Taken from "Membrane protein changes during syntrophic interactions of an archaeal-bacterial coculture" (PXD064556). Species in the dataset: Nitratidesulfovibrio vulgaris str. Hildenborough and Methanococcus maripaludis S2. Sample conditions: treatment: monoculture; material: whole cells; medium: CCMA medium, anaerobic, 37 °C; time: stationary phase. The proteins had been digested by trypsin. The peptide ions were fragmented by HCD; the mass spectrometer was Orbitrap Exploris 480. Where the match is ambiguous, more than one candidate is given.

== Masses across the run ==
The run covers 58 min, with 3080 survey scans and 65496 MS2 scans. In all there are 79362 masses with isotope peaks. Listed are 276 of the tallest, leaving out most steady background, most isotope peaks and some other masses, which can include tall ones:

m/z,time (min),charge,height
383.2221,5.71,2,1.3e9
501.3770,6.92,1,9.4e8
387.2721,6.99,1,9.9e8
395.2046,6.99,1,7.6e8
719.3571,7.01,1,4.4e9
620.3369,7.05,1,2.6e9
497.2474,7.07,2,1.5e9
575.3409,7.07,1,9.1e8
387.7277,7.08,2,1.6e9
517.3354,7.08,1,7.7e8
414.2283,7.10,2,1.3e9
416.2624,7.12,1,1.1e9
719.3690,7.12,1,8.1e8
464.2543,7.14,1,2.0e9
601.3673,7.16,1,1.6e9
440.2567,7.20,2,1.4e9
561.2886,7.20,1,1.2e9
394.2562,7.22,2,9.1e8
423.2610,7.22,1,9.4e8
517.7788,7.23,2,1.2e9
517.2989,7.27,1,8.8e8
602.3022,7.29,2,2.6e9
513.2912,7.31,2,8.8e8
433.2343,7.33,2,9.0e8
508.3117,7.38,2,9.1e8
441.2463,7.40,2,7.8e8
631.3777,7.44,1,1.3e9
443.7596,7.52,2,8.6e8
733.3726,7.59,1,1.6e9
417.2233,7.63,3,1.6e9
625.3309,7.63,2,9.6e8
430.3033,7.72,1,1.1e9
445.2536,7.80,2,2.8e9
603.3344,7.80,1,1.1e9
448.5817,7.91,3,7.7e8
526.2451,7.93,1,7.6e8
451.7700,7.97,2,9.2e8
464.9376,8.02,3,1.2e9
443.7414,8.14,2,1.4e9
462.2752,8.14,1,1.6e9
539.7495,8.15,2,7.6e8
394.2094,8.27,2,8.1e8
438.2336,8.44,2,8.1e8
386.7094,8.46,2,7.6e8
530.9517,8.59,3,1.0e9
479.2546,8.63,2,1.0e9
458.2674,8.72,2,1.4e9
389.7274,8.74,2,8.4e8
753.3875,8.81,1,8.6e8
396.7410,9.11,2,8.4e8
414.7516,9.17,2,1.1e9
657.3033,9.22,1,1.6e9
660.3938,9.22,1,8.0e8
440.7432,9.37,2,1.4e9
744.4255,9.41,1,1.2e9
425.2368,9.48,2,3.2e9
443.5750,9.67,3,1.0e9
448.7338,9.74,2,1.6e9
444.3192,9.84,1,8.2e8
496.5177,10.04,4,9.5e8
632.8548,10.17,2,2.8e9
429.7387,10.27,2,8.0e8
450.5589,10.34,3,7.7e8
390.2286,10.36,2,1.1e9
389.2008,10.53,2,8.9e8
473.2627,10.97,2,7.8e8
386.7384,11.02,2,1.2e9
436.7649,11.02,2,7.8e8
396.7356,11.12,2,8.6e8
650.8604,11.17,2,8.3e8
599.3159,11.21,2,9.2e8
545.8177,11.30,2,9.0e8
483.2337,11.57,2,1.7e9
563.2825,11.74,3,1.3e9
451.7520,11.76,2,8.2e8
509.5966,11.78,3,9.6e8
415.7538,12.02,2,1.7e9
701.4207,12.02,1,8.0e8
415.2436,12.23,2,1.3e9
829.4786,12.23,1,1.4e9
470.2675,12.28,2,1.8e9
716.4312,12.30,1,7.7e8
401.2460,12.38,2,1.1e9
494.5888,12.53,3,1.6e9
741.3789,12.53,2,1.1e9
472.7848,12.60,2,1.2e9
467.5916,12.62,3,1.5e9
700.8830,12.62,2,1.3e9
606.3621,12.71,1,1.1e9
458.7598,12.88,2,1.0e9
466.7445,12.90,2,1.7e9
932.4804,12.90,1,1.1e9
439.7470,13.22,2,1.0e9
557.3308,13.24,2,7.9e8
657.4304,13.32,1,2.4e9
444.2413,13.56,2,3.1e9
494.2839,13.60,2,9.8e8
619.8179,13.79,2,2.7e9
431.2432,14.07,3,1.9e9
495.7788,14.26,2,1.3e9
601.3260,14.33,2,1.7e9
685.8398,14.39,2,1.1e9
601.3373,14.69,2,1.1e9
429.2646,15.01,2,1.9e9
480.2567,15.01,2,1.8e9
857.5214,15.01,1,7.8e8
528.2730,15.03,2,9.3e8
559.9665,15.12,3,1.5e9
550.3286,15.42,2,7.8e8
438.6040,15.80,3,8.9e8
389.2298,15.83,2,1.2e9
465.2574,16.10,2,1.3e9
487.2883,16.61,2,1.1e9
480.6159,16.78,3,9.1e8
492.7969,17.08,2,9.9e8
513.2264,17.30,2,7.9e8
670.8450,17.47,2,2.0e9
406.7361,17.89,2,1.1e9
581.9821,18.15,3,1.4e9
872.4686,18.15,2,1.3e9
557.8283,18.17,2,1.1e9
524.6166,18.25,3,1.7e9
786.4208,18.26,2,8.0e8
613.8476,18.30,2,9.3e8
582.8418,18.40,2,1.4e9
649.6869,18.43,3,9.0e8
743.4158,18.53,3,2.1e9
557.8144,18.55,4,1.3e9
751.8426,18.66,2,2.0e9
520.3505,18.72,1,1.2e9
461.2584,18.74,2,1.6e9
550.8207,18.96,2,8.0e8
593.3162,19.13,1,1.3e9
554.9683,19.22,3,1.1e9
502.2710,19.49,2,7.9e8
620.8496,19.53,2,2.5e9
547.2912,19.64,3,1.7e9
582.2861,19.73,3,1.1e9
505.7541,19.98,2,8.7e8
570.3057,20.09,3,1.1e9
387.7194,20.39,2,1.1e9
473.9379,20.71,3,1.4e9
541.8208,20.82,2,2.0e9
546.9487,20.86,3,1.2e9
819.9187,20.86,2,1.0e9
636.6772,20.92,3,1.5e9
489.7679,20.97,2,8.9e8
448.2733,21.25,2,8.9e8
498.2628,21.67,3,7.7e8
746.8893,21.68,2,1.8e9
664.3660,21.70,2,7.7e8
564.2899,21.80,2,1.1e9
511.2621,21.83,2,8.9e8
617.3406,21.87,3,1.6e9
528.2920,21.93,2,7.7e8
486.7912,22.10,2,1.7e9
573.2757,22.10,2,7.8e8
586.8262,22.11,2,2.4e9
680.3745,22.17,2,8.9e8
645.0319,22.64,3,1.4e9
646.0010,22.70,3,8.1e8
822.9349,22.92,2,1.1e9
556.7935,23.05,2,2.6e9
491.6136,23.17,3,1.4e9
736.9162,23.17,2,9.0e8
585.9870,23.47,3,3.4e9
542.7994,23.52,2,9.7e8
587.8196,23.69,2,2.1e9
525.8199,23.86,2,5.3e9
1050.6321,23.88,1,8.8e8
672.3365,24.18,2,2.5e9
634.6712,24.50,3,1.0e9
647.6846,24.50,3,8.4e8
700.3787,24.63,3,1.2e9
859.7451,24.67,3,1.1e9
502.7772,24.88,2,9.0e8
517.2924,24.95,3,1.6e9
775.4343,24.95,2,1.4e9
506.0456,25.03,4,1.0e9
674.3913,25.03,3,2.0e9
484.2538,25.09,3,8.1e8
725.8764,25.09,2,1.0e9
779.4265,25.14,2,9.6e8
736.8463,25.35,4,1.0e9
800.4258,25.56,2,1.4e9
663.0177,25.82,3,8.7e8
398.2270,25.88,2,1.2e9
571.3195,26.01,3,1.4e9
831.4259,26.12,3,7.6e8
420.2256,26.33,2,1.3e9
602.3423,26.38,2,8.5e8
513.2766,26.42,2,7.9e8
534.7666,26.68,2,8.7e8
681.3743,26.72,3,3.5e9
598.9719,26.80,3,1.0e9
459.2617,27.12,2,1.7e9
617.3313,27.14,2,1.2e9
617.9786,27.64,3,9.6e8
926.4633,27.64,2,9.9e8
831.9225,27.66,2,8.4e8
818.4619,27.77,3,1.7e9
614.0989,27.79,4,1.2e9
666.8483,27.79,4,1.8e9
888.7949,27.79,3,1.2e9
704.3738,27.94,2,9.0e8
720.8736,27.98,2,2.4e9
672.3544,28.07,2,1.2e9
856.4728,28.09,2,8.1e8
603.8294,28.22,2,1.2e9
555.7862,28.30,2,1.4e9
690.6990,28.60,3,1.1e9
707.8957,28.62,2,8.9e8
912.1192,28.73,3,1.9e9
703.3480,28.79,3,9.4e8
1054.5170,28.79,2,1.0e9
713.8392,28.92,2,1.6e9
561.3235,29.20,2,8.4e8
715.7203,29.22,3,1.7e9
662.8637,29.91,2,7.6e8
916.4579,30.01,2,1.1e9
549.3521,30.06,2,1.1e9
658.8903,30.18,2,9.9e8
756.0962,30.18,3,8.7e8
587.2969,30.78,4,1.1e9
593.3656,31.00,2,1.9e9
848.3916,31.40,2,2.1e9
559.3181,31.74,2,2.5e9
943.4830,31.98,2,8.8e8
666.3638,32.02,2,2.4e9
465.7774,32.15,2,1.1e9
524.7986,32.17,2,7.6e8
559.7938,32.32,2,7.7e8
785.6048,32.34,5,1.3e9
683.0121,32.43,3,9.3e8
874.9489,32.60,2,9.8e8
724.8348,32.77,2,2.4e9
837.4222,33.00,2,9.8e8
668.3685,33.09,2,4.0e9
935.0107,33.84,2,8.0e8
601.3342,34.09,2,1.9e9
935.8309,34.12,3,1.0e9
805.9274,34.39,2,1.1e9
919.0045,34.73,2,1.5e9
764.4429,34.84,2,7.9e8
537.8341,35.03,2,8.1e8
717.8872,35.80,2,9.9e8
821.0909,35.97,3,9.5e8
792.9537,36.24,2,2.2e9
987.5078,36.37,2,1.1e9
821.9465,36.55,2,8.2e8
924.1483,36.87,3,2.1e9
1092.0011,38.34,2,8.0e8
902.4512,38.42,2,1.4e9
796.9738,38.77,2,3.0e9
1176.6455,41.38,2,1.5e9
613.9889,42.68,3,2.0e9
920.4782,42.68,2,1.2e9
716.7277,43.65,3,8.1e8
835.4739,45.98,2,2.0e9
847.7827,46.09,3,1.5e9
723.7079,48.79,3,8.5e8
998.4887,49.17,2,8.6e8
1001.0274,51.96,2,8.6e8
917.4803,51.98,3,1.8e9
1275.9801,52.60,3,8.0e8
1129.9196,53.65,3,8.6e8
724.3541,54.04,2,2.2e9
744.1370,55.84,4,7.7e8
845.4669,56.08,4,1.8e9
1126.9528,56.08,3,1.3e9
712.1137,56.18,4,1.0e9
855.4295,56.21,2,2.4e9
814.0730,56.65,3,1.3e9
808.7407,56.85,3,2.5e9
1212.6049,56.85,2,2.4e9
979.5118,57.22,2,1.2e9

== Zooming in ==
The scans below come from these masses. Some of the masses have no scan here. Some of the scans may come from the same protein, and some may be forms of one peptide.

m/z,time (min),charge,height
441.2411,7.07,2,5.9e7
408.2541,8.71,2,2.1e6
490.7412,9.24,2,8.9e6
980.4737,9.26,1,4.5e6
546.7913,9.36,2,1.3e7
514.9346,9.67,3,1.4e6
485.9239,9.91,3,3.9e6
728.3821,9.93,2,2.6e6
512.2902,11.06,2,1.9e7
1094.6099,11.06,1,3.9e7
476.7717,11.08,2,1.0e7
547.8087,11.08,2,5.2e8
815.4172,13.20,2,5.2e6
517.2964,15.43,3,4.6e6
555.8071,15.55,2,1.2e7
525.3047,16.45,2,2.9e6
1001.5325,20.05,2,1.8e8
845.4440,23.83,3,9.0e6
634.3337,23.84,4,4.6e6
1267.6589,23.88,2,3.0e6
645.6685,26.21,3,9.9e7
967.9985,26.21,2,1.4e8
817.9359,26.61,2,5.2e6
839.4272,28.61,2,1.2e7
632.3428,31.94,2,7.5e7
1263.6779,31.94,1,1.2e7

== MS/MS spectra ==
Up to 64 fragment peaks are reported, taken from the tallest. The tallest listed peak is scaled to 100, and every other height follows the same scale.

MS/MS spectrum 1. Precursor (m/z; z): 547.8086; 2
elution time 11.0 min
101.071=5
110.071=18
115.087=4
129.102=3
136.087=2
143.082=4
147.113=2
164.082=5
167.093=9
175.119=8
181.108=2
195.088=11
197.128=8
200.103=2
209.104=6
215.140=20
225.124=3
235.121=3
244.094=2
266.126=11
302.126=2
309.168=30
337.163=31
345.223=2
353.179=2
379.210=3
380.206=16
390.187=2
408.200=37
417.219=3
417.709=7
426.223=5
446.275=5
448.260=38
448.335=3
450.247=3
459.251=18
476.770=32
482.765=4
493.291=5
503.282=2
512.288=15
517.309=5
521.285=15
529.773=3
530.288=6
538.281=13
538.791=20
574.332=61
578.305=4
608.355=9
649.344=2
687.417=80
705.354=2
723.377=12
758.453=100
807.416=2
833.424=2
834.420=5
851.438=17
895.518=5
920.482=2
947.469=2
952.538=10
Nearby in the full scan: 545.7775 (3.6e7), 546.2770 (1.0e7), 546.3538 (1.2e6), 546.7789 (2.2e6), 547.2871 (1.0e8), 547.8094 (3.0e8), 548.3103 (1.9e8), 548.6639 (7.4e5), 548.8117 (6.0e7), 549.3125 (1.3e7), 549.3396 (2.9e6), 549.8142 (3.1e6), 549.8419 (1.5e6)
Ranked matches:
#1 AAGHALGATGIR [99%]
Peak annotations: 175.12 y1 +R, 345.22 y3 +GI, 446.28 y4 +T, 517.31 y5 +A, 574.33 y6 +G, 687.42 y7 +L, 758.45 y8 +A, 895.52 y9 +H, 448.26 y9++, 952.54 y10 +G, 476.77 y10++, 512.29 y11++ +A, 143.08 b2 +AA, 200.10 b3 +G, 337.16 b4 +H, 408.20 b5 +A, 521.29 b6 +L, 578.31 b7 +G, 649.34 b8 +A, 807.42 b10 +TG, 390.19 b5-H2O, 115.09 a2, 309.17 a4, 380.21 a5, 493.29 a6, 167.09 internal GH-CO, 181.11 internal HA-CO, 195.09 internal GH, 209.10 internal HA, 266.13 internal AGH, 379.21 internal GHAL, 110.07 immonium H

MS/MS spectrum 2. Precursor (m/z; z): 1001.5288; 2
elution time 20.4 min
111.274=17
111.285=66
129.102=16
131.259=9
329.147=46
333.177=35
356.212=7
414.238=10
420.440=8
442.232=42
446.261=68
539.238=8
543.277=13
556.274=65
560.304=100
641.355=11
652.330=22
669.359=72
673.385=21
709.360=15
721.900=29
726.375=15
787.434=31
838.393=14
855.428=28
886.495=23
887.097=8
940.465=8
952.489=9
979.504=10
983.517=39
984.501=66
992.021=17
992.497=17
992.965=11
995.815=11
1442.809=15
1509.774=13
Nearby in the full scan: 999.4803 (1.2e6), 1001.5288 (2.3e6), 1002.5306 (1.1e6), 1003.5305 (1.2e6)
Ranked matches: not identified

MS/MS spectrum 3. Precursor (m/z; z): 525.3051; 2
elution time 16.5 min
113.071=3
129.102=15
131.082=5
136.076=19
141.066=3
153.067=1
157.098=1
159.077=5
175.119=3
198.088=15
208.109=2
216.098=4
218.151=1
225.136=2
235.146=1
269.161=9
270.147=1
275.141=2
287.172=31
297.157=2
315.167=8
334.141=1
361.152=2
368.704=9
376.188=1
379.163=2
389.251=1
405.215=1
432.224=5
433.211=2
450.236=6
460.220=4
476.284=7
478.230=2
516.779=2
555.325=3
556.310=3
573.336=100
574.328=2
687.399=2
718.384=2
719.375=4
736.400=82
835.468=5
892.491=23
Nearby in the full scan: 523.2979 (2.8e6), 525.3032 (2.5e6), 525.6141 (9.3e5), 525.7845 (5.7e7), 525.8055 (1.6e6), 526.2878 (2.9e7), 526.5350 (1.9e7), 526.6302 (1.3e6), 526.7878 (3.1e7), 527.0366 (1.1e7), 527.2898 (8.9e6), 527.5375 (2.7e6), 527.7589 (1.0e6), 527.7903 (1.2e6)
Ranked matches:
#1 AYKIAGIDAK [45%]
Peak annotations: 218.15 y2 +AK, 574.33 y6, 687.40 y7 +I, 476.28 b4, 129.10 y1-H2O, 315.17 y3-H2O, 556.31 y6-H2O, 136.08 immonium Y
Probably mixed in: GTGVYPSTIR, 2+, precursor 525.78. Ions: 159.08 b2, 175.12 y1, 216.10 b3, 389.25 y3, 478.23 b5, 573.34 y5, 736.40 y6, 835.47 y7, 892.49 y8

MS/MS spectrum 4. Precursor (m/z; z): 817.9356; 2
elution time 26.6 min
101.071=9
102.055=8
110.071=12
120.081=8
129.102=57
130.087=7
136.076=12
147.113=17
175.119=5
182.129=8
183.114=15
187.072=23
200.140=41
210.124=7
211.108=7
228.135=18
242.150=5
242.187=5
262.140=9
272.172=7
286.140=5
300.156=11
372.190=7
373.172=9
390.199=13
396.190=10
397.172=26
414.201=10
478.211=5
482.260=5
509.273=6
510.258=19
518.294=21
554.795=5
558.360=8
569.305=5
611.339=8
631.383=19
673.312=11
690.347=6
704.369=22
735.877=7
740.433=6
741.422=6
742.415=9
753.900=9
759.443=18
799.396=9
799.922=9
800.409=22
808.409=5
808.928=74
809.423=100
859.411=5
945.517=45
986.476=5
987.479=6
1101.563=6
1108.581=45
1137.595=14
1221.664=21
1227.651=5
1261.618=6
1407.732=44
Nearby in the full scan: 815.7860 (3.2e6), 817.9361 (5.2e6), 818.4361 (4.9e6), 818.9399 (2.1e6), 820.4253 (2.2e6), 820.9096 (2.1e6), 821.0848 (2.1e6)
Ranked matches:
#1 QVGELYWQLKQDK [99%]
Peak annotations: 147.11 y1 +K, 262.14 y2 +D, 390.20 y3 +Q, 518.29 y4 +K, 631.38 y5 +L, 759.44 y6 +Q, 945.52 y7 +W, 1108.58 y8 +Y, 554.80 y8++, 1221.66 y9 +L, 611.34 y9++, 1407.73 y11 +GE, 704.37 y11++, 753.90 y12++ +V, 228.14 b2 +QV, 414.20 b4 +GE, 690.35 b6 +LY, 129.10 y1-H2O, 130.09 y1-NH3, 372.19 y3-H2O, 373.17 y3-NH3, 741.42 y6-H2O, 742.42 y6-NH3, 210.12 b2-H2O, 211.11 b2-NH3, 396.19 b4-H2O, 397.17 b4-NH3, 509.27 b5-H2O, 510.26 b5-NH3, 986.48 b8-H2O, 1227.65 b10-H2O, 735.88 b12-H2O++, 101.07 a1, 200.14 a2, 808.93 parent-H2O++, 809.42 parent-NH3++, 187.07 internal GE, 242.15 internal QL, 242.19 internal LK, 286.14 internal VGE, 300.16 internal GEL, 478.21 internal YWQ, 102.06 immonium E, 136.08 immonium Y, 987.48 b8-H2O isotope

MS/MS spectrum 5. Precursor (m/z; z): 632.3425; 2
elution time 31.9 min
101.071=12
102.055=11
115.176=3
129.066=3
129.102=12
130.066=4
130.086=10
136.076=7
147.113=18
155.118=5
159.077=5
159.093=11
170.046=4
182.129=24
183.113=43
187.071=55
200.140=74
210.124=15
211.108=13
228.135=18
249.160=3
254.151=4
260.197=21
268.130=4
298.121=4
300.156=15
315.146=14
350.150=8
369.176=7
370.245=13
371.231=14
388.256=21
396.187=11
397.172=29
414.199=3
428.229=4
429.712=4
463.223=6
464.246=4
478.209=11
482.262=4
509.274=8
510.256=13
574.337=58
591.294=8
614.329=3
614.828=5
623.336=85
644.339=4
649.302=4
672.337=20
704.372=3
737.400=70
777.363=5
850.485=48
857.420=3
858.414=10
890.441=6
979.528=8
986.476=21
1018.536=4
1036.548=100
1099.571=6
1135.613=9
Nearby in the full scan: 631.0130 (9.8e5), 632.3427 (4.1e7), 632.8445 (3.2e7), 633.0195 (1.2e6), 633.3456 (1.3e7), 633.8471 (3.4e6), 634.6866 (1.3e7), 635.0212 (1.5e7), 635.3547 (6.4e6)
Against scan 4, the neutral mass is about 371.19 Da lighter. Shared peaks include scan 4's b2, b4 and y1. Shifted by that mass: that scan's y5 to 260.20 (y2 here), y6 to 388.26 (y3 here), y7 to 574.34 (y4 here), y8 to 737.40 (y5 here), y9 to 850.49 (y6 here).
Ranked matches:
#1 QVGELYWQLK [99%]
Peak annotations: 147.11 y1 +K, 260.20 y2 +L, 388.26 y3 +Q, 574.34 y4 +W, 737.40 y5 +Y, 850.49 y6 +L, 979.53 y7 +E, 1036.55 y8 +G, 1135.61 y9 +V, 228.14 b2 +QV, 414.20 b4 +GE, 129.10 y1-H2O, 130.09 y1-NH3, 370.25 y3-H2O, 371.23 y3-NH3, 1018.54 y8-H2O, 210.12 b2-H2O, 211.11 b2-NH3, 268.13 b3-NH3, 396.19 b4-H2O, 397.17 b4-NH3, 509.27 b5-H2O, 510.26 b5-NH3, 672.34 b6-H2O, 858.41 b7-H2O, 986.48 b8-H2O, 101.07 a1, 200.14 a2, 623.34 parent-H2O++, 159.08 internal GE-CO, 187.07 internal GE, 300.16 internal GEL, 315.15 internal WQ, 350.15 internal YW, 428.23 internal WQL, 463.22 internal GELY, 478.21 internal YWQ, 591.29 internal LYWQ, 102.06 immonium E, 136.08 immonium Y, 159.09 immonium W

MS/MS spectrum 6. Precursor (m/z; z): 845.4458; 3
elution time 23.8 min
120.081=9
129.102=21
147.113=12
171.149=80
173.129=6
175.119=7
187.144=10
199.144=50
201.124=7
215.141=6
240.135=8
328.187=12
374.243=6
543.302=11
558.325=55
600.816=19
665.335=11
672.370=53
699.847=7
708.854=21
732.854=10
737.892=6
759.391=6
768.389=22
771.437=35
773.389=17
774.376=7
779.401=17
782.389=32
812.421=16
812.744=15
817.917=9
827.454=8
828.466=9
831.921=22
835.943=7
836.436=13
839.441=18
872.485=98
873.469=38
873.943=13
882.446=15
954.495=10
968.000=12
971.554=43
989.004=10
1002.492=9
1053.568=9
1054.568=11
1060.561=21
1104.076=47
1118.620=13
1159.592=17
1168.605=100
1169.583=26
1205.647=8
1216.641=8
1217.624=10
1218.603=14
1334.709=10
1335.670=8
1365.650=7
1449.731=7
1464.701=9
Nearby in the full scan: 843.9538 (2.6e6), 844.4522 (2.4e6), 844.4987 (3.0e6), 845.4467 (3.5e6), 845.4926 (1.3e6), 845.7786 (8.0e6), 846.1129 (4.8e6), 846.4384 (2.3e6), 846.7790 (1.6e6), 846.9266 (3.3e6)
Ranked matches:
#1 VVESGKTRIDDESFVTVNPSGGLK [99%]
Peak annotations: 147.11 y1 +K, 374.24 y4 +GGL, 558.33 y6 +PS, 672.37 y7 +N, 771.44 y8 +V, 872.49 y9 +T, 971.55 y10 +V, 1118.62 y11 +F, 1205.65 y12 +S, 1334.71 y13 +E, 1449.73 y14 +D, 968.00 y18++, 1060.56 y20++ +GK, 1104.08 y21++ +S, 779.40 y22+++ +E, 812.42 y23+++ +V, 199.14 b2 +VV, 328.19 b3 +E, 543.30 b10++, 600.82 b11++ +D, 665.34 b12++ +E, 708.85 b13++ +S, 782.39 b14++ +F, 831.92 b15++ +V, 882.45 b16++ +T, 989.00 b18++ +VN, 129.10 y1-H2O, 1159.59 y22-H2O++, 699.85 b13-H2O++, 773.39 b14-H2O++, 171.15 a2, 839.44 parent-H2O+++, 173.13 internal VT-CO, 201.12 internal VT, 120.08 immonium F

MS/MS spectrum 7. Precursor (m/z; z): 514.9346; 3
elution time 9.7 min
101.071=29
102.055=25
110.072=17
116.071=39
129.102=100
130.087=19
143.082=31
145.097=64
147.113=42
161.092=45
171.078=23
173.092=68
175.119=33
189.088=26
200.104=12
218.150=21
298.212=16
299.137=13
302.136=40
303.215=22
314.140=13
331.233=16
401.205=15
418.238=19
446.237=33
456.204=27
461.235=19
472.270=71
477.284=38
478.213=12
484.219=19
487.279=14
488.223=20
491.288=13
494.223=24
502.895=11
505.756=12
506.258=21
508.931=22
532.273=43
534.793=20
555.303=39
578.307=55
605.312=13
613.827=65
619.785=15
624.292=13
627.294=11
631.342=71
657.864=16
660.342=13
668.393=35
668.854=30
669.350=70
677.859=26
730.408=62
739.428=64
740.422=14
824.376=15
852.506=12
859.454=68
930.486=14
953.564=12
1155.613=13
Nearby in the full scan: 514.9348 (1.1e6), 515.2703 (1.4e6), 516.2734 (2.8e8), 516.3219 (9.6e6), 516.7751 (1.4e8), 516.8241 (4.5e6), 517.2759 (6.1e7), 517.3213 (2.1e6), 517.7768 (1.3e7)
Ranked matches:
#1 STQASDTIALHDRK [99%]
Peak annotations: 147.11 y1 +K, 303.22 y2 +R, 418.24 y3 +D, 555.30 y4 +H, 668.39 y5 +L, 739.43 y6 +A, 852.51 y7 +I, 953.56 y8 +T, 477.28 y8++, 534.79 y9++ +D, 1155.61 y10 +S, 578.31 y10++, 613.83 y11++ +A, 677.86 y12++ +Q, 189.09 b2 +ST, 129.10 y1-H2O, 130.09 y1-NH3, 605.31 y11-NH3++, 668.85 y12-H2O++, 669.35 y12-NH3++, 171.08 b2-H2O, 299.14 b3-H2O, 161.09 a2, 508.93 parent-H2O+++, 298.21 internal IAL, 401.21 internal DTIA, 101.07 immonium Q, 110.07 immonium H

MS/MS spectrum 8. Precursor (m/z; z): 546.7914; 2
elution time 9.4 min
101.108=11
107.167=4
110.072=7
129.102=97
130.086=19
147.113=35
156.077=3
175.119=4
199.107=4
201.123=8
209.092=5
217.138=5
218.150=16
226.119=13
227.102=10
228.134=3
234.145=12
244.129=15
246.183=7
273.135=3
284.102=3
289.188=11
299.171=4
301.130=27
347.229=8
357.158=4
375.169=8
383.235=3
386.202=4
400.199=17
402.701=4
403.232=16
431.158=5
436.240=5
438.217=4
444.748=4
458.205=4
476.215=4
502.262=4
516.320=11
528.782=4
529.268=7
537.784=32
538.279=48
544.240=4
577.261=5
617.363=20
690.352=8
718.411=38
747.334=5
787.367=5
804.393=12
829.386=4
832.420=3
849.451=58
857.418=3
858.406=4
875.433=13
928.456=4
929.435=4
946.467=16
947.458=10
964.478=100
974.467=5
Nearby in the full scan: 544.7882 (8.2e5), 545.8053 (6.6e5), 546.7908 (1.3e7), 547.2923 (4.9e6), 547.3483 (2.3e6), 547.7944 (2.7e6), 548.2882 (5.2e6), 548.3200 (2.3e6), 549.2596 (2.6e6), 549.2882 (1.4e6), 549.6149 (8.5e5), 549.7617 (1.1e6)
Ranked matches:
#1 KDMTTLNAAK [99%]
Peak annotations: 147.11 y1 +K, 218.15 y2 +A, 289.19 y3 +A, 403.23 y4 +N, 516.32 y5 +L, 617.36 y6 +T, 718.41 y7 +T, 849.45 y8 +M, 964.48 y9 +D, 244.13 b2 +KD, 375.17 b3 +M, 476.22 b4 +T, 577.26 b5 +T, 690.35 b6 +L, 804.39 b7 +N, 402.70 b7++, 875.43 b8 +A, 438.22 b8++, 946.47 b9 +A, 129.10 y1-H2O, 130.09 y1-NH3, 201.12 y2-NH3, 386.20 y4-NH3, 832.42 y8-NH3, 947.46 y9-NH3, 226.12 b2-H2O, 227.10 b2-NH3, 357.16 b3-H2O, 458.21 b4-H2O, 787.37 b7-NH3, 857.42 b8-H2O, 858.41 b8-NH3, 928.46 b9-H2O, 929.44 b9-NH3, 101.11 a1, 537.78 parent-H2O++, 538.28 parent-NH3++, 228.13 internal LN, 299.17 internal LNA

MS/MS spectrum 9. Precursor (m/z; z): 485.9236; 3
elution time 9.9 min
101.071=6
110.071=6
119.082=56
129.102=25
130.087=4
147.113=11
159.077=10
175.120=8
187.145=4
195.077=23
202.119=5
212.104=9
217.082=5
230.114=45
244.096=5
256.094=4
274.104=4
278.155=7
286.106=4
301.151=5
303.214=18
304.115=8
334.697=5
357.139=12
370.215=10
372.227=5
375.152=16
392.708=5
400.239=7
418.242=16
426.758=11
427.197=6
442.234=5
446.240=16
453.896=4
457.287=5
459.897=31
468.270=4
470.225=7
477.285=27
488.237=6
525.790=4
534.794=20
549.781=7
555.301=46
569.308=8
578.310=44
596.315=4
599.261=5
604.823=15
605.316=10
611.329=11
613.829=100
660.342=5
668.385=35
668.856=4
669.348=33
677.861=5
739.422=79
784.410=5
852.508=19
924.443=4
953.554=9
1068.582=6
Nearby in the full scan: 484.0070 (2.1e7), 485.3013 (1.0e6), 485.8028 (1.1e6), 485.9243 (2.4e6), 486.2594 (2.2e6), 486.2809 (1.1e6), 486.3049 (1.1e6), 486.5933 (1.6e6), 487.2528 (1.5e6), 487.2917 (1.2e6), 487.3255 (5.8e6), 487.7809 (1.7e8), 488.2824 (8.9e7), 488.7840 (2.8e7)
Against scan 7, this peptide measures about 87.03 Da lighter. Shared peaks include scan 7's y6, y7, y8, y8++, y9++, y10++, y11++ and y12++. Shifted by that mass: that scan's y10 to 1068.58 (y9 here).
Ranked matches:
#1 TQASDTIALHDRK [99%]
Peak annotations: 147.11 y1 +K, 303.21 y2 +R, 418.24 y3 +D, 555.30 y4 +H, 278.16 y4++, 668.39 y5 +L, 334.70 y5++, 739.42 y6 +A, 370.22 y6++, 852.51 y7 +I, 426.76 y7++, 953.55 y8 +T, 477.29 y8++, 1068.58 y9 +D, 534.79 y9++, 578.31 y10++ +S, 613.83 y11++ +A, 677.86 y12++ +Q, 230.11 b2 +TQ, 301.15 b3 +A, 129.10 y1-H2O, 130.09 y1-NH3, 525.79 y9-H2O++, 569.31 y10-H2O++, 604.82 y11-H2O++, 605.32 y11-NH3++, 668.86 y12-H2O++, 669.35 y12-NH3++, 212.10 b2-H2O, 202.12 a2, 159.08 internal AS, 217.08 internal DT, 256.09 internal ASD-H2O, 274.10 internal ASD, 286.11 internal SDT-H2O, 304.12 internal SDT, 375.15 internal ASDT, 101.07 immonium Q, 110.07 immonium H

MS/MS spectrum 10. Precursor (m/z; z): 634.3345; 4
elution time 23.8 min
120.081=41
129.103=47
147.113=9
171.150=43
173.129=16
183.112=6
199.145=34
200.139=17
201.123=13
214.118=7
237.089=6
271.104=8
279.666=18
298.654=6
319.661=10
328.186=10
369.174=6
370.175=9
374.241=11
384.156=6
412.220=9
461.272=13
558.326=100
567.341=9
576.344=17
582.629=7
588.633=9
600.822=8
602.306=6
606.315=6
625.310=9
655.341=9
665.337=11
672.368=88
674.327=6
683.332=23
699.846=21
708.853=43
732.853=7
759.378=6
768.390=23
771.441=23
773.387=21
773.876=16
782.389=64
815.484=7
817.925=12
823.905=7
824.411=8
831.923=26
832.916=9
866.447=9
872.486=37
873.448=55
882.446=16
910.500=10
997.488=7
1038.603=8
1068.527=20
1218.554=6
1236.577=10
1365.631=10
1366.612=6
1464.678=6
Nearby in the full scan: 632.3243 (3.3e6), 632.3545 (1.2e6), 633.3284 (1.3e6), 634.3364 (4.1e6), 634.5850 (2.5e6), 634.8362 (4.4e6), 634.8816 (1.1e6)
The same neutral mass as scan 6, in a different charge state and at about the same time. The peaks in common include that scan's b15++, b16++, y1, y4, y6, y7, y8 and y9.
Ranked matches:
#1 VVESGKTRIDDESFVTVNPSGGLK [99%]
Peak annotations: 147.11 y1 +K, 374.24 y4 +GGL, 461.27 y5 +S, 558.33 y6 +P, 279.67 y6++, 672.37 y7 +N, 771.44 y8 +V, 872.49 y9 +T, 199.15 b2 +VV, 328.19 b3 +E, 600.82 b11++, 665.34 b12++ +E, 708.85 b13++ +S, 782.39 b14++ +F, 831.92 b15++ +V, 882.45 b16++ +T, 588.63 b16+++, 129.10 y1-H2O, 655.34 y7-NH3, 699.85 b13-H2O++, 773.39 b14-H2O++, 773.88 b14-NH3++, 873.45 b16-H2O++, 171.15 a2, 173.13 internal VT-CO, 183.11 internal VT-H2O, 201.12 internal VT, 214.12 internal VN, 412.22 internal TVNP, 120.08 immonium F

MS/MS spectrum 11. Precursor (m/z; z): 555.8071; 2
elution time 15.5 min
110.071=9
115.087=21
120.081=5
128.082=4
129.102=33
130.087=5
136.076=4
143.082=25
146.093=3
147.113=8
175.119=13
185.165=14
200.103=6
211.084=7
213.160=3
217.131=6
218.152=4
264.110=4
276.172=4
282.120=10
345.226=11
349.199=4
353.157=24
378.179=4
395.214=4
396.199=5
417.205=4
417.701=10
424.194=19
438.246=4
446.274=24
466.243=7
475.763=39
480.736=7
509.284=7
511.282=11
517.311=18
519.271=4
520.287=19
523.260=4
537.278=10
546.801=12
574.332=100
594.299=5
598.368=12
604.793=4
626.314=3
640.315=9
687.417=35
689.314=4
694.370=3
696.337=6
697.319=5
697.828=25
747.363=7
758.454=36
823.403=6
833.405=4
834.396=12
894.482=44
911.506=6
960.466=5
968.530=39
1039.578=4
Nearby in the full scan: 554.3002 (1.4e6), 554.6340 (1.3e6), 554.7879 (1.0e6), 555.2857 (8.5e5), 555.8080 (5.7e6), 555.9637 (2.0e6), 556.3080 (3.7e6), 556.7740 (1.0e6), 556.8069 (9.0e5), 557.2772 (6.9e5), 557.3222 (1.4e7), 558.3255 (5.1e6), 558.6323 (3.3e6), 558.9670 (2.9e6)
Against scan 1, the neutral mass is about 16.00 Da heavier. Shared peaks include scan 1's b3, y1, y3, y4, y5, y6, y7 and y8. Moved by the same mass: that scan's b4 to 353.16, b5 to 424.19, b6 to 537.28, b7 to 594.30, b10 to 823.40.
Ranked matches:
#1 AAGH(+15.99)ALGATGIR [90%]
Peak annotations: 175.12 y1 +R, 345.23 y3 +GI, 446.27 y4 +T, 517.31 y5 +A, 574.33 y6 +G, 687.42 y7 +L, 758.45 y8 +A, 911.51 y9 +H(+15.99), 968.53 y10 +G, 520.29 y11++ +A, 143.08 b2 +AA, 200.10 b3 +G, 353.16 b4 +H(+15.99), 424.19 b5 +A, 537.28 b6 +L, 594.30 b7 +G, 823.40 b10 +ATG, 894.48 y9-NH3, 475.76 y10-H2O++, 511.28 y11-H2O++, 519.27 b6-H2O, 115.09 a2, 396.20 a5, 509.28 a6, 546.80 parent-H2O++, 211.08 internal GH(+15.99), 282.12 internal AGH(+15.99), 110.07 immonium H

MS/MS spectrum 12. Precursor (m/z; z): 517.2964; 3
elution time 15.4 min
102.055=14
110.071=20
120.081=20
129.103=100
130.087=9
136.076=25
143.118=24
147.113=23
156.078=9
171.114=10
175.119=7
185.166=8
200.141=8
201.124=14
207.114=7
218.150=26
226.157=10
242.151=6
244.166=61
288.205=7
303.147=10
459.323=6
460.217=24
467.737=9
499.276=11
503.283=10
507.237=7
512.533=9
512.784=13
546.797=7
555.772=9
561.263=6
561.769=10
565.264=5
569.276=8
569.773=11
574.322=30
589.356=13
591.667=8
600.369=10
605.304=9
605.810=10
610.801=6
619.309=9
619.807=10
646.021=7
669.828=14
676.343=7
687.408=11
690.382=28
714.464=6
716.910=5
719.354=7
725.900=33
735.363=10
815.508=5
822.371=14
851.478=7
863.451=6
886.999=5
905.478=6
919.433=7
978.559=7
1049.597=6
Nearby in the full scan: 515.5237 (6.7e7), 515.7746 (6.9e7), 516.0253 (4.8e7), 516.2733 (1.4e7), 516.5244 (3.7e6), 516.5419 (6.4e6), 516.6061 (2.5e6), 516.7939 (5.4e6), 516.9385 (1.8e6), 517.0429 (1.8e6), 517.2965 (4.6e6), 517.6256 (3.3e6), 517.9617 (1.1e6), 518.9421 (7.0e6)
Ranked matches:
#1 VASDKAYKIAGIDAK [90%]
Peak annotations: 147.11 y1 +K, 218.15 y2 +A, 503.28 y5 +GID, 574.32 y6 +A, 687.41 y7 +I, 815.51 y8 +K, 978.56 y9 +Y, 1049.60 y10 +A, 589.36 y11++ +K, 690.38 y13++ +SD, 725.90 y14++ +A, 171.11 b2 +VA, 735.36 b7, 863.45 b8 +K, 129.10 y1-H2O, 130.09 y1-NH3, 200.14 y2-H2O, 201.12 y2-NH3, 143.12 a2, 242.15 internal IAG, 136.08 immonium Y

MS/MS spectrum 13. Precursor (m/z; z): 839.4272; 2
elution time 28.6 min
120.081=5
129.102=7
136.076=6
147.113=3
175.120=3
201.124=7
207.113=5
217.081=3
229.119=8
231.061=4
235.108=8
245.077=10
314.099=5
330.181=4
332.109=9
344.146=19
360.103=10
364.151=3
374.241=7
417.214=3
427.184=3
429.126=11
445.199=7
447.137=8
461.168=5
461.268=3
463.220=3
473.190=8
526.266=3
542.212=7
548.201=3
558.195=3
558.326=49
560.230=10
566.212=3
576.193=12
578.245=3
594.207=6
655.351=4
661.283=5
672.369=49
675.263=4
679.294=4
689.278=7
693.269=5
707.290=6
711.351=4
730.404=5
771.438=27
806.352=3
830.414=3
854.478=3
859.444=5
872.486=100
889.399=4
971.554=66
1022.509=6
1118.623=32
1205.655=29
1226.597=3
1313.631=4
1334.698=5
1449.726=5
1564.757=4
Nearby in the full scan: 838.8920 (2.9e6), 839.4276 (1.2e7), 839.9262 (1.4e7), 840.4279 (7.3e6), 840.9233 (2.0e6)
Against scan 10, the neutral mass is about 856.47 Da lighter. The peaks in common include that scan's y1, y4, y5, y6, y7, y8 and y9.
Ranked matches:
#1 IDDESFVTVNPSGGLK [99%]
Peak annotations: 147.11 y1 +K, 374.24 y4 +GGL, 461.27 y5 +S, 558.33 y6 +P, 672.37 y7 +N, 771.44 y8 +V, 872.49 y9 +T, 971.55 y10 +V, 1118.62 y11 +F, 1205.66 y12 +S, 1334.70 y13 +E, 1449.73 y14 +D, 1564.76 y15 +D, 229.12 b2 +ID, 344.15 b3 +D, 473.19 b4 +E, 707.29 b6 +SF, 806.35 b7 +V, 129.10 y1-H2O, 854.48 y9-H2O, 542.21 b5-H2O, 689.28 b6-H2O, 889.40 b8-H2O, 201.12 a2, 679.29 a6, 830.41 parent-H2O++, 217.08 internal ES, 231.06 internal DD, 245.08 internal DE, 314.10 internal DES-H2O, 332.11 internal DES, 360.10 internal DDE, 447.14 internal DDES, 463.22 internal ESFV, 120.08 immonium F
Probably mixed in: YAESGFYEGTIFHR, 2+, precursor 838.89. Ions: 175.12 y1, 235.11 b2, 364.15 b3, 730.40 y6, 859.44 y7, 1022.51 y8, 1226.60 y10, 1313.63 y11

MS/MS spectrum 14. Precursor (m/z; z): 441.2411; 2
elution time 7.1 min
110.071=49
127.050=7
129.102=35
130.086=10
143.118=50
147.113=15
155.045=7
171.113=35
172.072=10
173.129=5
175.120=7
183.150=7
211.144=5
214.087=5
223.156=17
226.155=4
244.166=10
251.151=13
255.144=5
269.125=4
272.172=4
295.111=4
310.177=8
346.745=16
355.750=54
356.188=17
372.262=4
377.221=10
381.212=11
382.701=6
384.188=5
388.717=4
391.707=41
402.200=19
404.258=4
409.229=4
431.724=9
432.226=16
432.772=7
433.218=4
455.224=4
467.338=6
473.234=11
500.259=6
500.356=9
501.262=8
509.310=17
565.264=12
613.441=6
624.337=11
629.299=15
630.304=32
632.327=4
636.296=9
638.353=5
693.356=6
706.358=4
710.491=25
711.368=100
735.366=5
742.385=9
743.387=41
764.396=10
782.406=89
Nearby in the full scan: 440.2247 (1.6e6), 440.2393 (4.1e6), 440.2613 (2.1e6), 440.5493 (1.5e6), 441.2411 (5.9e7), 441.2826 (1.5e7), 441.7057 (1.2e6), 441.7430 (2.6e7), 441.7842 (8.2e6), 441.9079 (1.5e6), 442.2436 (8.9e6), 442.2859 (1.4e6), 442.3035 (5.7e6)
Compared with scan 12, the neutral mass is about 668.40 Da lighter. Shared peaks include scan 12's b2, b7 and y1. Moved by the same mass, divided by the ion's charge: scan 12's y13++ to 356.19 (y6++ here), y14++ to 391.71 (y7++ here).
Ranked matches:
#1 VASDKAYK [99%]
Peak annotations: 147.11 y1 +K, 310.18 y2 +Y, 381.21 y3 +A, 509.31 y4 +K, 624.34 y5 +D, 711.37 y6 +S, 356.19 y6++, 782.41 y7 +A, 391.71 y7++, 171.11 b2 +VA, 735.37 b7, 129.10 y1-H2O, 130.09 y1-NH3, 693.36 y6-H2O, 764.40 y7-H2O, 382.70 y7-H2O++, 143.12 a2, 402.20 internal ASDK

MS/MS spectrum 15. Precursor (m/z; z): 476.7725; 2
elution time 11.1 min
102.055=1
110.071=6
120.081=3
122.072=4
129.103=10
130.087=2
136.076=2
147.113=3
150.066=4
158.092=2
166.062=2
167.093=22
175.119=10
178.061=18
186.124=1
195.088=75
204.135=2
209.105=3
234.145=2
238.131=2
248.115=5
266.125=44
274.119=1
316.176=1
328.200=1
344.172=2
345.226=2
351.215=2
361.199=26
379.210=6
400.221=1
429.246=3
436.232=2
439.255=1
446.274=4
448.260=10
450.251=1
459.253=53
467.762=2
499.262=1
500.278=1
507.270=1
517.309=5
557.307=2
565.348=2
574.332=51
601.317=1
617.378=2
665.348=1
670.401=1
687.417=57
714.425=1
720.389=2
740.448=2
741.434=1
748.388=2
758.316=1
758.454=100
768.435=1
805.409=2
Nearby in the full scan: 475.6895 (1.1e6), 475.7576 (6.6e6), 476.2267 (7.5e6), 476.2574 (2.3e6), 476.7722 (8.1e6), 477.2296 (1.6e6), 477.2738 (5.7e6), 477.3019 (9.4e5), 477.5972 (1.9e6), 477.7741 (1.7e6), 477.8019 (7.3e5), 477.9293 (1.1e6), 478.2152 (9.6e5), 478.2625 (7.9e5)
Compared with scan 1, the neutral mass is about 142.07 Da lighter. The two peak together, so the shorter may have broken off the longer in the ion source. Recurring here: scan 1's y1, y3, y4, y5, y6, y7, y8 and y9++. Moved by the same mass: that scan's b4 to 195.09 (b2 here), b5 to 266.13 (b3 here), b6 to 379.21 (b4 here), b7 to 436.23 (b5 here), b8 to 507.27 (b6 here).
Ranked matches:
#1 GHALGATGIR [99%]
Peak annotations: 175.12 y1 +R, 345.23 y3 +GI, 446.27 y4 +T, 517.31 y5 +A, 574.33 y6 +G, 687.42 y7 +L, 758.45 y8 +A, 448.26 y9++ +H, 195.09 b2 +GH, 266.13 b3 +A, 379.21 b4 +L, 436.23 b5 +G, 507.27 b6 +A, 158.09 y1-NH3, 328.20 y3-NH3, 429.25 y4-NH3, 557.31 y6-NH3, 740.45 y8-H2O, 741.43 y8-NH3, 439.26 y9-H2O++, 248.12 b3-H2O, 361.20 b4-H2O, 167.09 a2, 238.13 a3, 351.22 a4, 467.76 parent-H2O++, 209.11 internal HA, 110.07 immonium H

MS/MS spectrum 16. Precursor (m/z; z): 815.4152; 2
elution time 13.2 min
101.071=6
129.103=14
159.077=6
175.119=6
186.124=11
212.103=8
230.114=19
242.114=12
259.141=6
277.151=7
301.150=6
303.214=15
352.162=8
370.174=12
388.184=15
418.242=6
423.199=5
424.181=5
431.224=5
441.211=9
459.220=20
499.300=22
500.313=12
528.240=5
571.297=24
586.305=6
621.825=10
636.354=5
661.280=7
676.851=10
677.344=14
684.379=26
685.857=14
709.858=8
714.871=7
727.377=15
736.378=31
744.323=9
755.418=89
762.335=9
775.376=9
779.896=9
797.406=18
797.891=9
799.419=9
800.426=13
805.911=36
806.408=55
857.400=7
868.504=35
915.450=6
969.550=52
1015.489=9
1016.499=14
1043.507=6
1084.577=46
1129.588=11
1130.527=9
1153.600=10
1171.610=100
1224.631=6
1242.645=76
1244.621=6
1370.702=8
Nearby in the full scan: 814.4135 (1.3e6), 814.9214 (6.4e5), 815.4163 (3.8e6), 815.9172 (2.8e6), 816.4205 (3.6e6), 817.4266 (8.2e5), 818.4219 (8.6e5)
Against scan 7, the neutral mass is about 87.03 Da heavier. The peaks in common include that scan's y2 and y3. Moved by the same mass, divided by the ion's charge: scan 7's y5 to 755.42 (y6 here), y10 to 1242.65 (y11 here), y10++ to 621.83 (y11++ here).
Ranked matches:
#1 ASTQASDTIALH(+15.99)DRK [90%]
Peak annotations: 303.21 y2 +RK, 418.24 y3 +D, 571.30 y4 +H(+15.99), 684.38 y5 +L, 755.42 y6 +A, 868.50 y7 +I, 969.55 y8 +T, 1084.58 y9 +D, 1171.61 y10 +S, 586.31 y10++, 1242.65 y11 +A, 621.83 y11++, 1370.70 y12 +Q, 685.86 y12++, 736.38 y13++ +T, 779.90 y14++ +S, 159.08 b2 +AS, 388.18 b4 +TQ, 459.22 b5 +A, 661.28 b7 +SD, 762.34 b8 +T, 129.10 y1-H2O, 1153.60 y10-H2O, 1224.63 y11-H2O, 676.85 y12-H2O++, 677.34 y12-NH3++, 727.38 y13-H2O++, 242.11 b3-H2O, 370.17 b4-H2O, 441.21 b5-H2O, 528.24 b6-H2O, 744.32 b8-H2O, 857.40 b9-H2O, 431.22 a5, 806.41 parent-H2O++, 212.10 internal TQ-H2O, 230.11 internal TQ, 301.15 internal TQA, 101.07 immonium Q

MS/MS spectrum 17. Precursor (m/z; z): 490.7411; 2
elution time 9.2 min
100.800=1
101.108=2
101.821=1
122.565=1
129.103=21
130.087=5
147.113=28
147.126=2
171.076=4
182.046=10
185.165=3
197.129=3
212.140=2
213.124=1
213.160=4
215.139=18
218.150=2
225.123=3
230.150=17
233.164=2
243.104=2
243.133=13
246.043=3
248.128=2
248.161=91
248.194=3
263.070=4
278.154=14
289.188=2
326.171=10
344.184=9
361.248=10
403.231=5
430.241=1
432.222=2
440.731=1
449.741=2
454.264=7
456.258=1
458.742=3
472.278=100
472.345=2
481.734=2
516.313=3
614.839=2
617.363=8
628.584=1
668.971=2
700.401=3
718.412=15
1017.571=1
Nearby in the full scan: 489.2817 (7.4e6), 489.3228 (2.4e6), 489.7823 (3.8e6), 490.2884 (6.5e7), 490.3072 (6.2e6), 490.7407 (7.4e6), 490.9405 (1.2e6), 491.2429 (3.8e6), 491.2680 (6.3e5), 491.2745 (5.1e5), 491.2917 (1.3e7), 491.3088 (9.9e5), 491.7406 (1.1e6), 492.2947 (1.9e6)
Against scan 8, this peptide measures about 112.10 Da lighter. The peaks in common include scan 8's y1, y2, y3, y4, y5, y6 and y7. Shifted by that mass: scan 8's b3 to 263.07 (b2 here).
Ranked matches:
#1 DM(+15.99)TTLNAAK [99%]
Peak annotations: 147.11 y1 +K, 218.15 y2 +A, 289.19 y3 +A, 403.23 y4 +N, 516.31 y5 +L, 617.36 y6 +T, 718.41 y7 +T, 263.07 b2 +DM(+15.99), 129.10 y1-H2O, 130.09 y1-NH3, 700.40 y7-H2O, 458.74 parent-CH4SO++, 481.73 parent-H2O++, 101.11 immonium K

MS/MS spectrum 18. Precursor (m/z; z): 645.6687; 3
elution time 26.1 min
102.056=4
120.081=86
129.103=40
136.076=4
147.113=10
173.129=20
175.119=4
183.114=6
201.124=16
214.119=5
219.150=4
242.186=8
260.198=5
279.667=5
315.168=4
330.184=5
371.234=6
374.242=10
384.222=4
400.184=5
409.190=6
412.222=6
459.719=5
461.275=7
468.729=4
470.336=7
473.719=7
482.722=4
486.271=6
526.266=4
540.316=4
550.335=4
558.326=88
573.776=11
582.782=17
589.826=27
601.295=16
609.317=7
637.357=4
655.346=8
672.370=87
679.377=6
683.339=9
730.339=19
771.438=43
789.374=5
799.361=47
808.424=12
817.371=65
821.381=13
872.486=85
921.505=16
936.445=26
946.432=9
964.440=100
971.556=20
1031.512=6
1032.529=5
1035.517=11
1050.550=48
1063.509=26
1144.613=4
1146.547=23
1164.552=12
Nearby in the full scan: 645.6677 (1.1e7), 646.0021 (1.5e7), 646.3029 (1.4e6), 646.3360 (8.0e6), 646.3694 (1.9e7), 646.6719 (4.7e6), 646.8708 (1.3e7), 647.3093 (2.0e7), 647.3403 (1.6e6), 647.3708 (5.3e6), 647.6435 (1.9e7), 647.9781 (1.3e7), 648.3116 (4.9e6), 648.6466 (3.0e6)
Relative to scan 13, the neutral mass is about 257.14 Da heavier. Recurring here: scan 13's y1, y4, y5, y6, y7, y8, y9 and y10. Shifted by that mass: scan 13's b2 to 486.27 (b4 here), b3 to 601.30 (b5 here), b4 to 730.34 (b6 here), b6 to 964.44 (b8 here), b7 to 1063.51 (b9 here).
Ranked matches:
#1 TRIDDESFVTVNPSGGLK [99%]
Peak annotations: 147.11 y1 +K, 260.20 y2 +L, 374.24 y4 +GG, 461.28 y5 +S, 558.33 y6 +P, 279.67 y6++, 672.37 y7 +N, 771.44 y8 +V, 872.49 y9 +T, 971.56 y10 +V, 486.27 b4, 601.30 b5 +D, 730.34 b6 +E, 817.37 b7 +S, 409.19 b7++, 964.44 b8 +F, 482.72 b8++, 1063.51 b9 +V, 1164.55 b10 +T, 582.78 b10++, 129.10 y1-H2O, 540.32 y6-H2O, 655.35 y7-NH3, 799.36 b7-H2O, 400.18 b7-H2O++, 946.43 b8-H2O, 473.72 b8-H2O++, 1146.55 b10-H2O, 573.78 b10-H2O++, 789.37 a7, 936.45 a8, 1035.52 a9, 173.13 internal VT-CO, 183.11 internal VT-H2O, 201.12 internal VT, 214.12 internal VN, 315.17 internal TVN, 412.22 internal TVNP, 102.06 immonium E, 120.08 immonium F
Probably mixed in: IKELEEYVLR, 2+, precursor 646.37. Ions: 175.12 y1, 242.19 b2, 550.34 y4, 679.38 y5, 808.42 y6, 921.51 y7, 1050.55 y8

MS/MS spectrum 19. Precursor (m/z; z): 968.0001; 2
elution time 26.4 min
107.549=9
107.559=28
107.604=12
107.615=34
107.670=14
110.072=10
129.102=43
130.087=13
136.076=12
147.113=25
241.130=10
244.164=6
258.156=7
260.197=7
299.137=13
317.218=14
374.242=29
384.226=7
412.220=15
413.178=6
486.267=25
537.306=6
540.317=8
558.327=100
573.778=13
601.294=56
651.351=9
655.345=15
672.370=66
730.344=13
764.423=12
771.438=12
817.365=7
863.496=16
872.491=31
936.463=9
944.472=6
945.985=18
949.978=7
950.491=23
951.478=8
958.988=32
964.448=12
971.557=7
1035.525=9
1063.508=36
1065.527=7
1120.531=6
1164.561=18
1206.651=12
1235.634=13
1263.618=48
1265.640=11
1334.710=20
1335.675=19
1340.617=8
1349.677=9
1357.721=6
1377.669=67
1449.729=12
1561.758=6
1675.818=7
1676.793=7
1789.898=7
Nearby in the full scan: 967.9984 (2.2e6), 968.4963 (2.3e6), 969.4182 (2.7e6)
Same neutral mass as scan 18, at another charge and at about the same time. Recurring here: that scan's y1, y2, y4, y6, y7, y8, y9 and y10.
Ranked matches:
#1 TRIDDESFVTVNPSGGLK [99%]
Peak annotations: 147.11 y1 +K, 260.20 y2 +L, 317.22 y3 +G, 374.24 y4 +G, 558.33 y6 +PS, 672.37 y7 +N, 771.44 y8 +V, 872.49 y9 +T, 971.56 y10 +V, 1334.71 y13 +ESF, 1449.73 y14 +D, 258.16 b2 +TR, 486.27 b4 +ID, 601.29 b5 +D, 730.34 b6 +E, 817.37 b7 +S, 964.45 b8 +F, 1063.51 b9 +V, 1164.56 b10 +T, 1263.62 b11 +V, 1377.67 b12 +N, 1561.76 b14 +PS, 1675.82 b16 +GG, 129.10 y1-H2O, 130.09 y1-NH3, 540.32 y6-H2O, 655.35 y7-NH3, 241.13 b2-NH3, 573.78 b10-H2O++, 1235.63 a11, 1349.68 a12, 958.99 parent-H2O++, 299.14 internal NPS, 412.22 internal TVNP

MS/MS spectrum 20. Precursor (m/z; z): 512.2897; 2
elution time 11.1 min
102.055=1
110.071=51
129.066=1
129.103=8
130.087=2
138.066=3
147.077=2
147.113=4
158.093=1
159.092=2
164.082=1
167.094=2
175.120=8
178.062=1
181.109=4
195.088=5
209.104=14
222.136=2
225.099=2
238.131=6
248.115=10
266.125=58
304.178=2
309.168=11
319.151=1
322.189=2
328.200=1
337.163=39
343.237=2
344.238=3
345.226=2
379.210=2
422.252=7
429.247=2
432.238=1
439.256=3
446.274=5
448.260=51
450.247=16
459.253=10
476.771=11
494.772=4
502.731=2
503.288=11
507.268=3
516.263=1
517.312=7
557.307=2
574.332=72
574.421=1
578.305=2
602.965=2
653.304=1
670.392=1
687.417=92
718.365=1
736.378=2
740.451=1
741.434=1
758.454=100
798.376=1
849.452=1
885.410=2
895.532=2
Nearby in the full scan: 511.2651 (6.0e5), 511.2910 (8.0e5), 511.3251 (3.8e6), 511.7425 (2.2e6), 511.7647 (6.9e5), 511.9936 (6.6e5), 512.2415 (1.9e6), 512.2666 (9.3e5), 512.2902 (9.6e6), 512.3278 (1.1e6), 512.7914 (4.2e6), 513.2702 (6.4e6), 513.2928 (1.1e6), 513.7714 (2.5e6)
Compared with scan 15, the neutral mass is about 71.03 Da heavier. The two peak together, so the shorter may have broken off the longer in the ion source. Recurring here: scan 15's y1, y3, y4, y5, y6, y7, y8 and y9++. Shifted by that mass: that scan's b2 to 266.13 (b3 here), b3 to 337.16 (b4 here), b4 to 450.25 (b5 here), b5 to 507.27 (b6 here), b6 to 578.31 (b7 here).
Ranked matches:
#1 AGHALGATGIR [99%]
Peak annotations: 175.12 y1 +R, 345.23 y3 +GI, 446.27 y4 +T, 517.31 y5 +A, 574.33 y6 +G, 687.42 y7 +L, 758.45 y8 +A, 448.26 y9++ +H, 476.77 y10++ +G, 129.07 b2 +AG, 266.13 b3 +H, 337.16 b4 +A, 450.25 b5 +L, 507.27 b6 +G, 578.31 b7 +A, 736.38 b9 +TG, 158.09 y1-NH3, 328.20 y3-NH3, 429.25 y4-NH3, 557.31 y6-NH3, 670.39 y7-NH3, 741.43 y8-NH3, 439.26 y9-H2O++, 248.12 b3-H2O, 319.15 b4-H2O, 432.24 b5-H2O, 718.37 b9-H2O, 238.13 a3, 309.17 a4, 422.25 a5, 503.29 parent-H2O++, 167.09 internal GH-CO, 181.11 internal HA-CO, 195.09 internal GH, 209.10 internal HA, 322.19 internal HAL, 379.21 internal GHAL, 110.07 immonium H

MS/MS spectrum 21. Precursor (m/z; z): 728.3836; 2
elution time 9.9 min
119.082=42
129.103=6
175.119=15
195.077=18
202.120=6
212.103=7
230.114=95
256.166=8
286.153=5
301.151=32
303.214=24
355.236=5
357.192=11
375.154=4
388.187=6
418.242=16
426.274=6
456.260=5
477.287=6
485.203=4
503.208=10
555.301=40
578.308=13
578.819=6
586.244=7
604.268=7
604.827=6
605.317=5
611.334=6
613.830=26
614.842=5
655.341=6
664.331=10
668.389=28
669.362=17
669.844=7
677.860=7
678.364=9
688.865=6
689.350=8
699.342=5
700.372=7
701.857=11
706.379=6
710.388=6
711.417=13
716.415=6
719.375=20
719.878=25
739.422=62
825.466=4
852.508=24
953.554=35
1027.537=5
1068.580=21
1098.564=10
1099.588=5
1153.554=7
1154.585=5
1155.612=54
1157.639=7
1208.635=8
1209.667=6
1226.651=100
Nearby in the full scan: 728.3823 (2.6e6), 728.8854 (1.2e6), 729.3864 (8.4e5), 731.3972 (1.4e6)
Same neutral mass as scan 9, at another charge and at about the same time. The peaks in common include scan 9's y6, y7, y8, y8++, y9, y10++, y11++ and y12++.
Ranked matches:
#1 TQASDTIALHDRK [99%]
Peak annotations: 303.21 y2 +RK, 418.24 y3 +D, 555.30 y4 +H, 668.39 y5 +L, 739.42 y6 +A, 852.51 y7 +I, 953.55 y8 +T, 477.29 y8++, 1068.58 y9 +D, 1155.61 y10 +S, 578.31 y10++, 1226.65 y11 +A, 613.83 y11++, 677.86 y12++ +Q, 230.11 b2 +TQ, 301.15 b3 +A, 388.19 b4 +S, 503.21 b5 +D, 1153.55 b11, 129.10 y1-H2O, 1208.64 y11-H2O, 604.83 y11-H2O++, 605.32 y11-NH3++, 212.10 b2-H2O, 485.20 b5-H2O, 586.24 b6-H2O, 202.12 a2, 719.38 parent-H2O++, 719.88 parent-NH3++, 375.15 internal ASDT, 678.36 y12++ isotope

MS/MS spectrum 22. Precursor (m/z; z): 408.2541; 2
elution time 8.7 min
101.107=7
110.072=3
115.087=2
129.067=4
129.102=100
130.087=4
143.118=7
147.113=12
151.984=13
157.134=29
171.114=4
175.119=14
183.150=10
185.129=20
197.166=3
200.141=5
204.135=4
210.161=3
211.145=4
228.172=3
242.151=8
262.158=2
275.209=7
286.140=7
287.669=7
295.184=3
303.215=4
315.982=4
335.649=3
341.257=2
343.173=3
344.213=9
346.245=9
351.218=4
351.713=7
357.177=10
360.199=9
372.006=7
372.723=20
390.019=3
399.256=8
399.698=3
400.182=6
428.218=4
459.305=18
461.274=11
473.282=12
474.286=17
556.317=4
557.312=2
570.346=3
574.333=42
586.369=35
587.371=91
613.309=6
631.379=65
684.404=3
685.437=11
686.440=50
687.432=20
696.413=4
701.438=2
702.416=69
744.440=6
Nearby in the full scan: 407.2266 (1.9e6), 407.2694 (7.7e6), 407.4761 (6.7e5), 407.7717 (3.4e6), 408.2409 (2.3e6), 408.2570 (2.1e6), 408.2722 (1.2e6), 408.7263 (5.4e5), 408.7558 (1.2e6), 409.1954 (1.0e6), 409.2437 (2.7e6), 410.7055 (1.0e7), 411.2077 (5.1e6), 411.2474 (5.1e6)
Ranked matches:
#1 IAGIDAKK [98%]
Peak annotations: 147.11 y1 +K, 275.21 y2 +K, 346.25 y3 +A, 461.27 y4 +D, 631.38 y6 +GI, 702.42 y7 +A, 351.71 y7++, 185.13 b2 +IA, 242.15 b3 +G, 129.10 y1-H2O, 130.09 y1-NH3, 684.40 y7-H2O, 157.13 a2, 286.14 internal GID, 357.18 internal AGID, 101.11 immonium K
Probably mixed in: KVLIANR, 2+, precursor 407.27. Ions: 175.12 y1, 228.17 b2, 341.26 b3, 360.20 y3, 473.28 y4, 586.37 y5, 685.44 y6

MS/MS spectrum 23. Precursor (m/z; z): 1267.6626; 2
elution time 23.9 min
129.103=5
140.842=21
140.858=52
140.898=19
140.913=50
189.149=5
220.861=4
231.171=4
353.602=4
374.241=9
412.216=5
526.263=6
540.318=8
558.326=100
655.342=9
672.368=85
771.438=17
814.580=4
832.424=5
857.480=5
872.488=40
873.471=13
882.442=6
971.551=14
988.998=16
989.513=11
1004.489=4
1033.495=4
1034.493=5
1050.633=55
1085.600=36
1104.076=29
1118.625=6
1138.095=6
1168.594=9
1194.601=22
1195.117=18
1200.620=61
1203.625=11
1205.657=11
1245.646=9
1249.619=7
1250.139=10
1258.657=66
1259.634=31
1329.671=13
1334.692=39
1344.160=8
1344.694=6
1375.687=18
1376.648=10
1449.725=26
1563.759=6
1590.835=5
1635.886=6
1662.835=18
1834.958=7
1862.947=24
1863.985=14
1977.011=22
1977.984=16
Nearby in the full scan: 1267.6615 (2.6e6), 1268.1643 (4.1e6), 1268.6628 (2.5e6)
Same neutral mass as scan 10, at another charge and at about the same time. Shared peaks include that scan's b16++, y4, y6, y7, y8 and y9.
Ranked matches:
#1 VVESGKTRIDDESFVTVNPSGGLK [99%]
Peak annotations: 374.24 y4, 558.33 y6 +PS, 672.37 y7 +N, 771.44 y8 +V, 872.49 y9 +T, 971.55 y10 +V, 1118.63 y11 +F, 1205.66 y12 +S, 1334.69 y13 +E, 1449.73 y14 +D, 1104.08 y21++, 1168.59 y22++ +E, 857.48 b8, 1085.60 b10 +ID, 1200.62 b11 +D, 1329.67 b12 +E, 1563.76 b14 +SF, 1662.84 b15 +V, 882.44 b16++ +T, 1862.95 b17 +V, 1977.01 b18 +N, 989.00 b18++, 1194.60 b23++, 129.10 y1-H2O, 540.32 y6-H2O, 655.34 y7-NH3, 1834.96 a17, 1258.66 parent-H2O++, 412.22 internal TVNP

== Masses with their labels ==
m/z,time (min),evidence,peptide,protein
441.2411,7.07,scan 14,VASDKAYK,Acetyl-CoA C-acetyltransferase (Q6LXY2)
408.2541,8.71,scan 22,IAGIDAKK,Acetyl-CoA C-acetyltransferase (Q6LXY2)
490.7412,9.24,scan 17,DM(+15.99)TTLNAAK,Acetyl-CoA C-acetyltransferase (Q6LXY2)
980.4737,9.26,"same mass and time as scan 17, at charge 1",DM(+15.99)TTLNAAK,Acetyl-CoA C-acetyltransferase (Q6LXY2)
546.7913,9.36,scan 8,KDMTTLNAAK,Acetyl-CoA C-acetyltransferase (Q6LXY2)
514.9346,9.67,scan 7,STQASDTIALHDRK,Acetyl-CoA C-acetyltransferase (Q6LXY2)
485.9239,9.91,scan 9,TQASDTIALHDRK,Acetyl-CoA C-acetyltransferase (Q6LXY2)
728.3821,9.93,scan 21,TQASDTIALHDRK,Acetyl-CoA C-acetyltransferase (Q6LXY2)
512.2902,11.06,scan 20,AGHALGATGIR,Acetyl-CoA C-acetyltransferase (Q6LXY2)
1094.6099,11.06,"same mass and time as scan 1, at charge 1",AAGHALGATGIR,Acetyl-CoA C-acetyltransferase (Q6LXY2)
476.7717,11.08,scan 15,GHALGATGIR,Acetyl-CoA C-acetyltransferase (Q6LXY2)
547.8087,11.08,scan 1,AAGHALGATGIR,Acetyl-CoA C-acetyltransferase (Q6LXY2)
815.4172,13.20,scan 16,ASTQASDTIALH(+15.99)DRK,Acetyl-CoA C-acetyltransferase (Q6LXY2)
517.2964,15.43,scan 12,VASDKAYKIAGIDAK,Acetyl-CoA C-acetyltransferase (Q6LXY2)
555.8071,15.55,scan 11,AAGH(+15.99)ALGATGIR,Acetyl-CoA C-acetyltransferase (Q6LXY2)
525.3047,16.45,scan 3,AYKIAGIDAK (only a guess),"Acetyl-CoA C-acetyltransferase (Q6LXY2), if the peptide is right"
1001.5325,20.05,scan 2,not assigned,-
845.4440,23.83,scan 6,VVESGKTRIDDESFVTVNPSGGLK,Acetyl-CoA C-acetyltransferase (Q6LXY2)
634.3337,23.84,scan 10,VVESGKTRIDDESFVTVNPSGGLK,Acetyl-CoA C-acetyltransferase (Q6LXY2)
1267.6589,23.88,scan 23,VVESGKTRIDDESFVTVNPSGGLK,Acetyl-CoA C-acetyltransferase (Q6LXY2)
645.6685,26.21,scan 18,TRIDDESFVTVNPSGGLK,Acetyl-CoA C-acetyltransferase (Q6LXY2)
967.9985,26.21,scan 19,TRIDDESFVTVNPSGGLK,Acetyl-CoA C-acetyltransferase (Q6LXY2)
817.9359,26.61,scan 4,QVGELYWQLKQDK,Acetyl-CoA C-acetyltransferase (Q6LXY2)
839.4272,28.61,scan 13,IDDESFVTVNPSGGLK,Acetyl-CoA C-acetyltransferase (Q6LXY2)
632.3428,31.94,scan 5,QVGELYWQLK,Acetyl-CoA C-acetyltransferase (Q6LXY2)
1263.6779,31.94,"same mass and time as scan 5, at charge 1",QVGELYWQLK,Acetyl-CoA C-acetyltransferase (Q6LXY2)

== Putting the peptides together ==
- Scans 1, 4, 5, 6, 7, 8, 9, 10, 11, 12, 13, 14, 15, 16, 17, 18, 19, 20, 21, 22 and 23: 16 peptides of Acetyl-CoA C-acetyltransferase (MMP1212, Q6LXY2). These scans cover residues 238-277 and 309-357 of its 392 residues. Scan 3 may belong here too.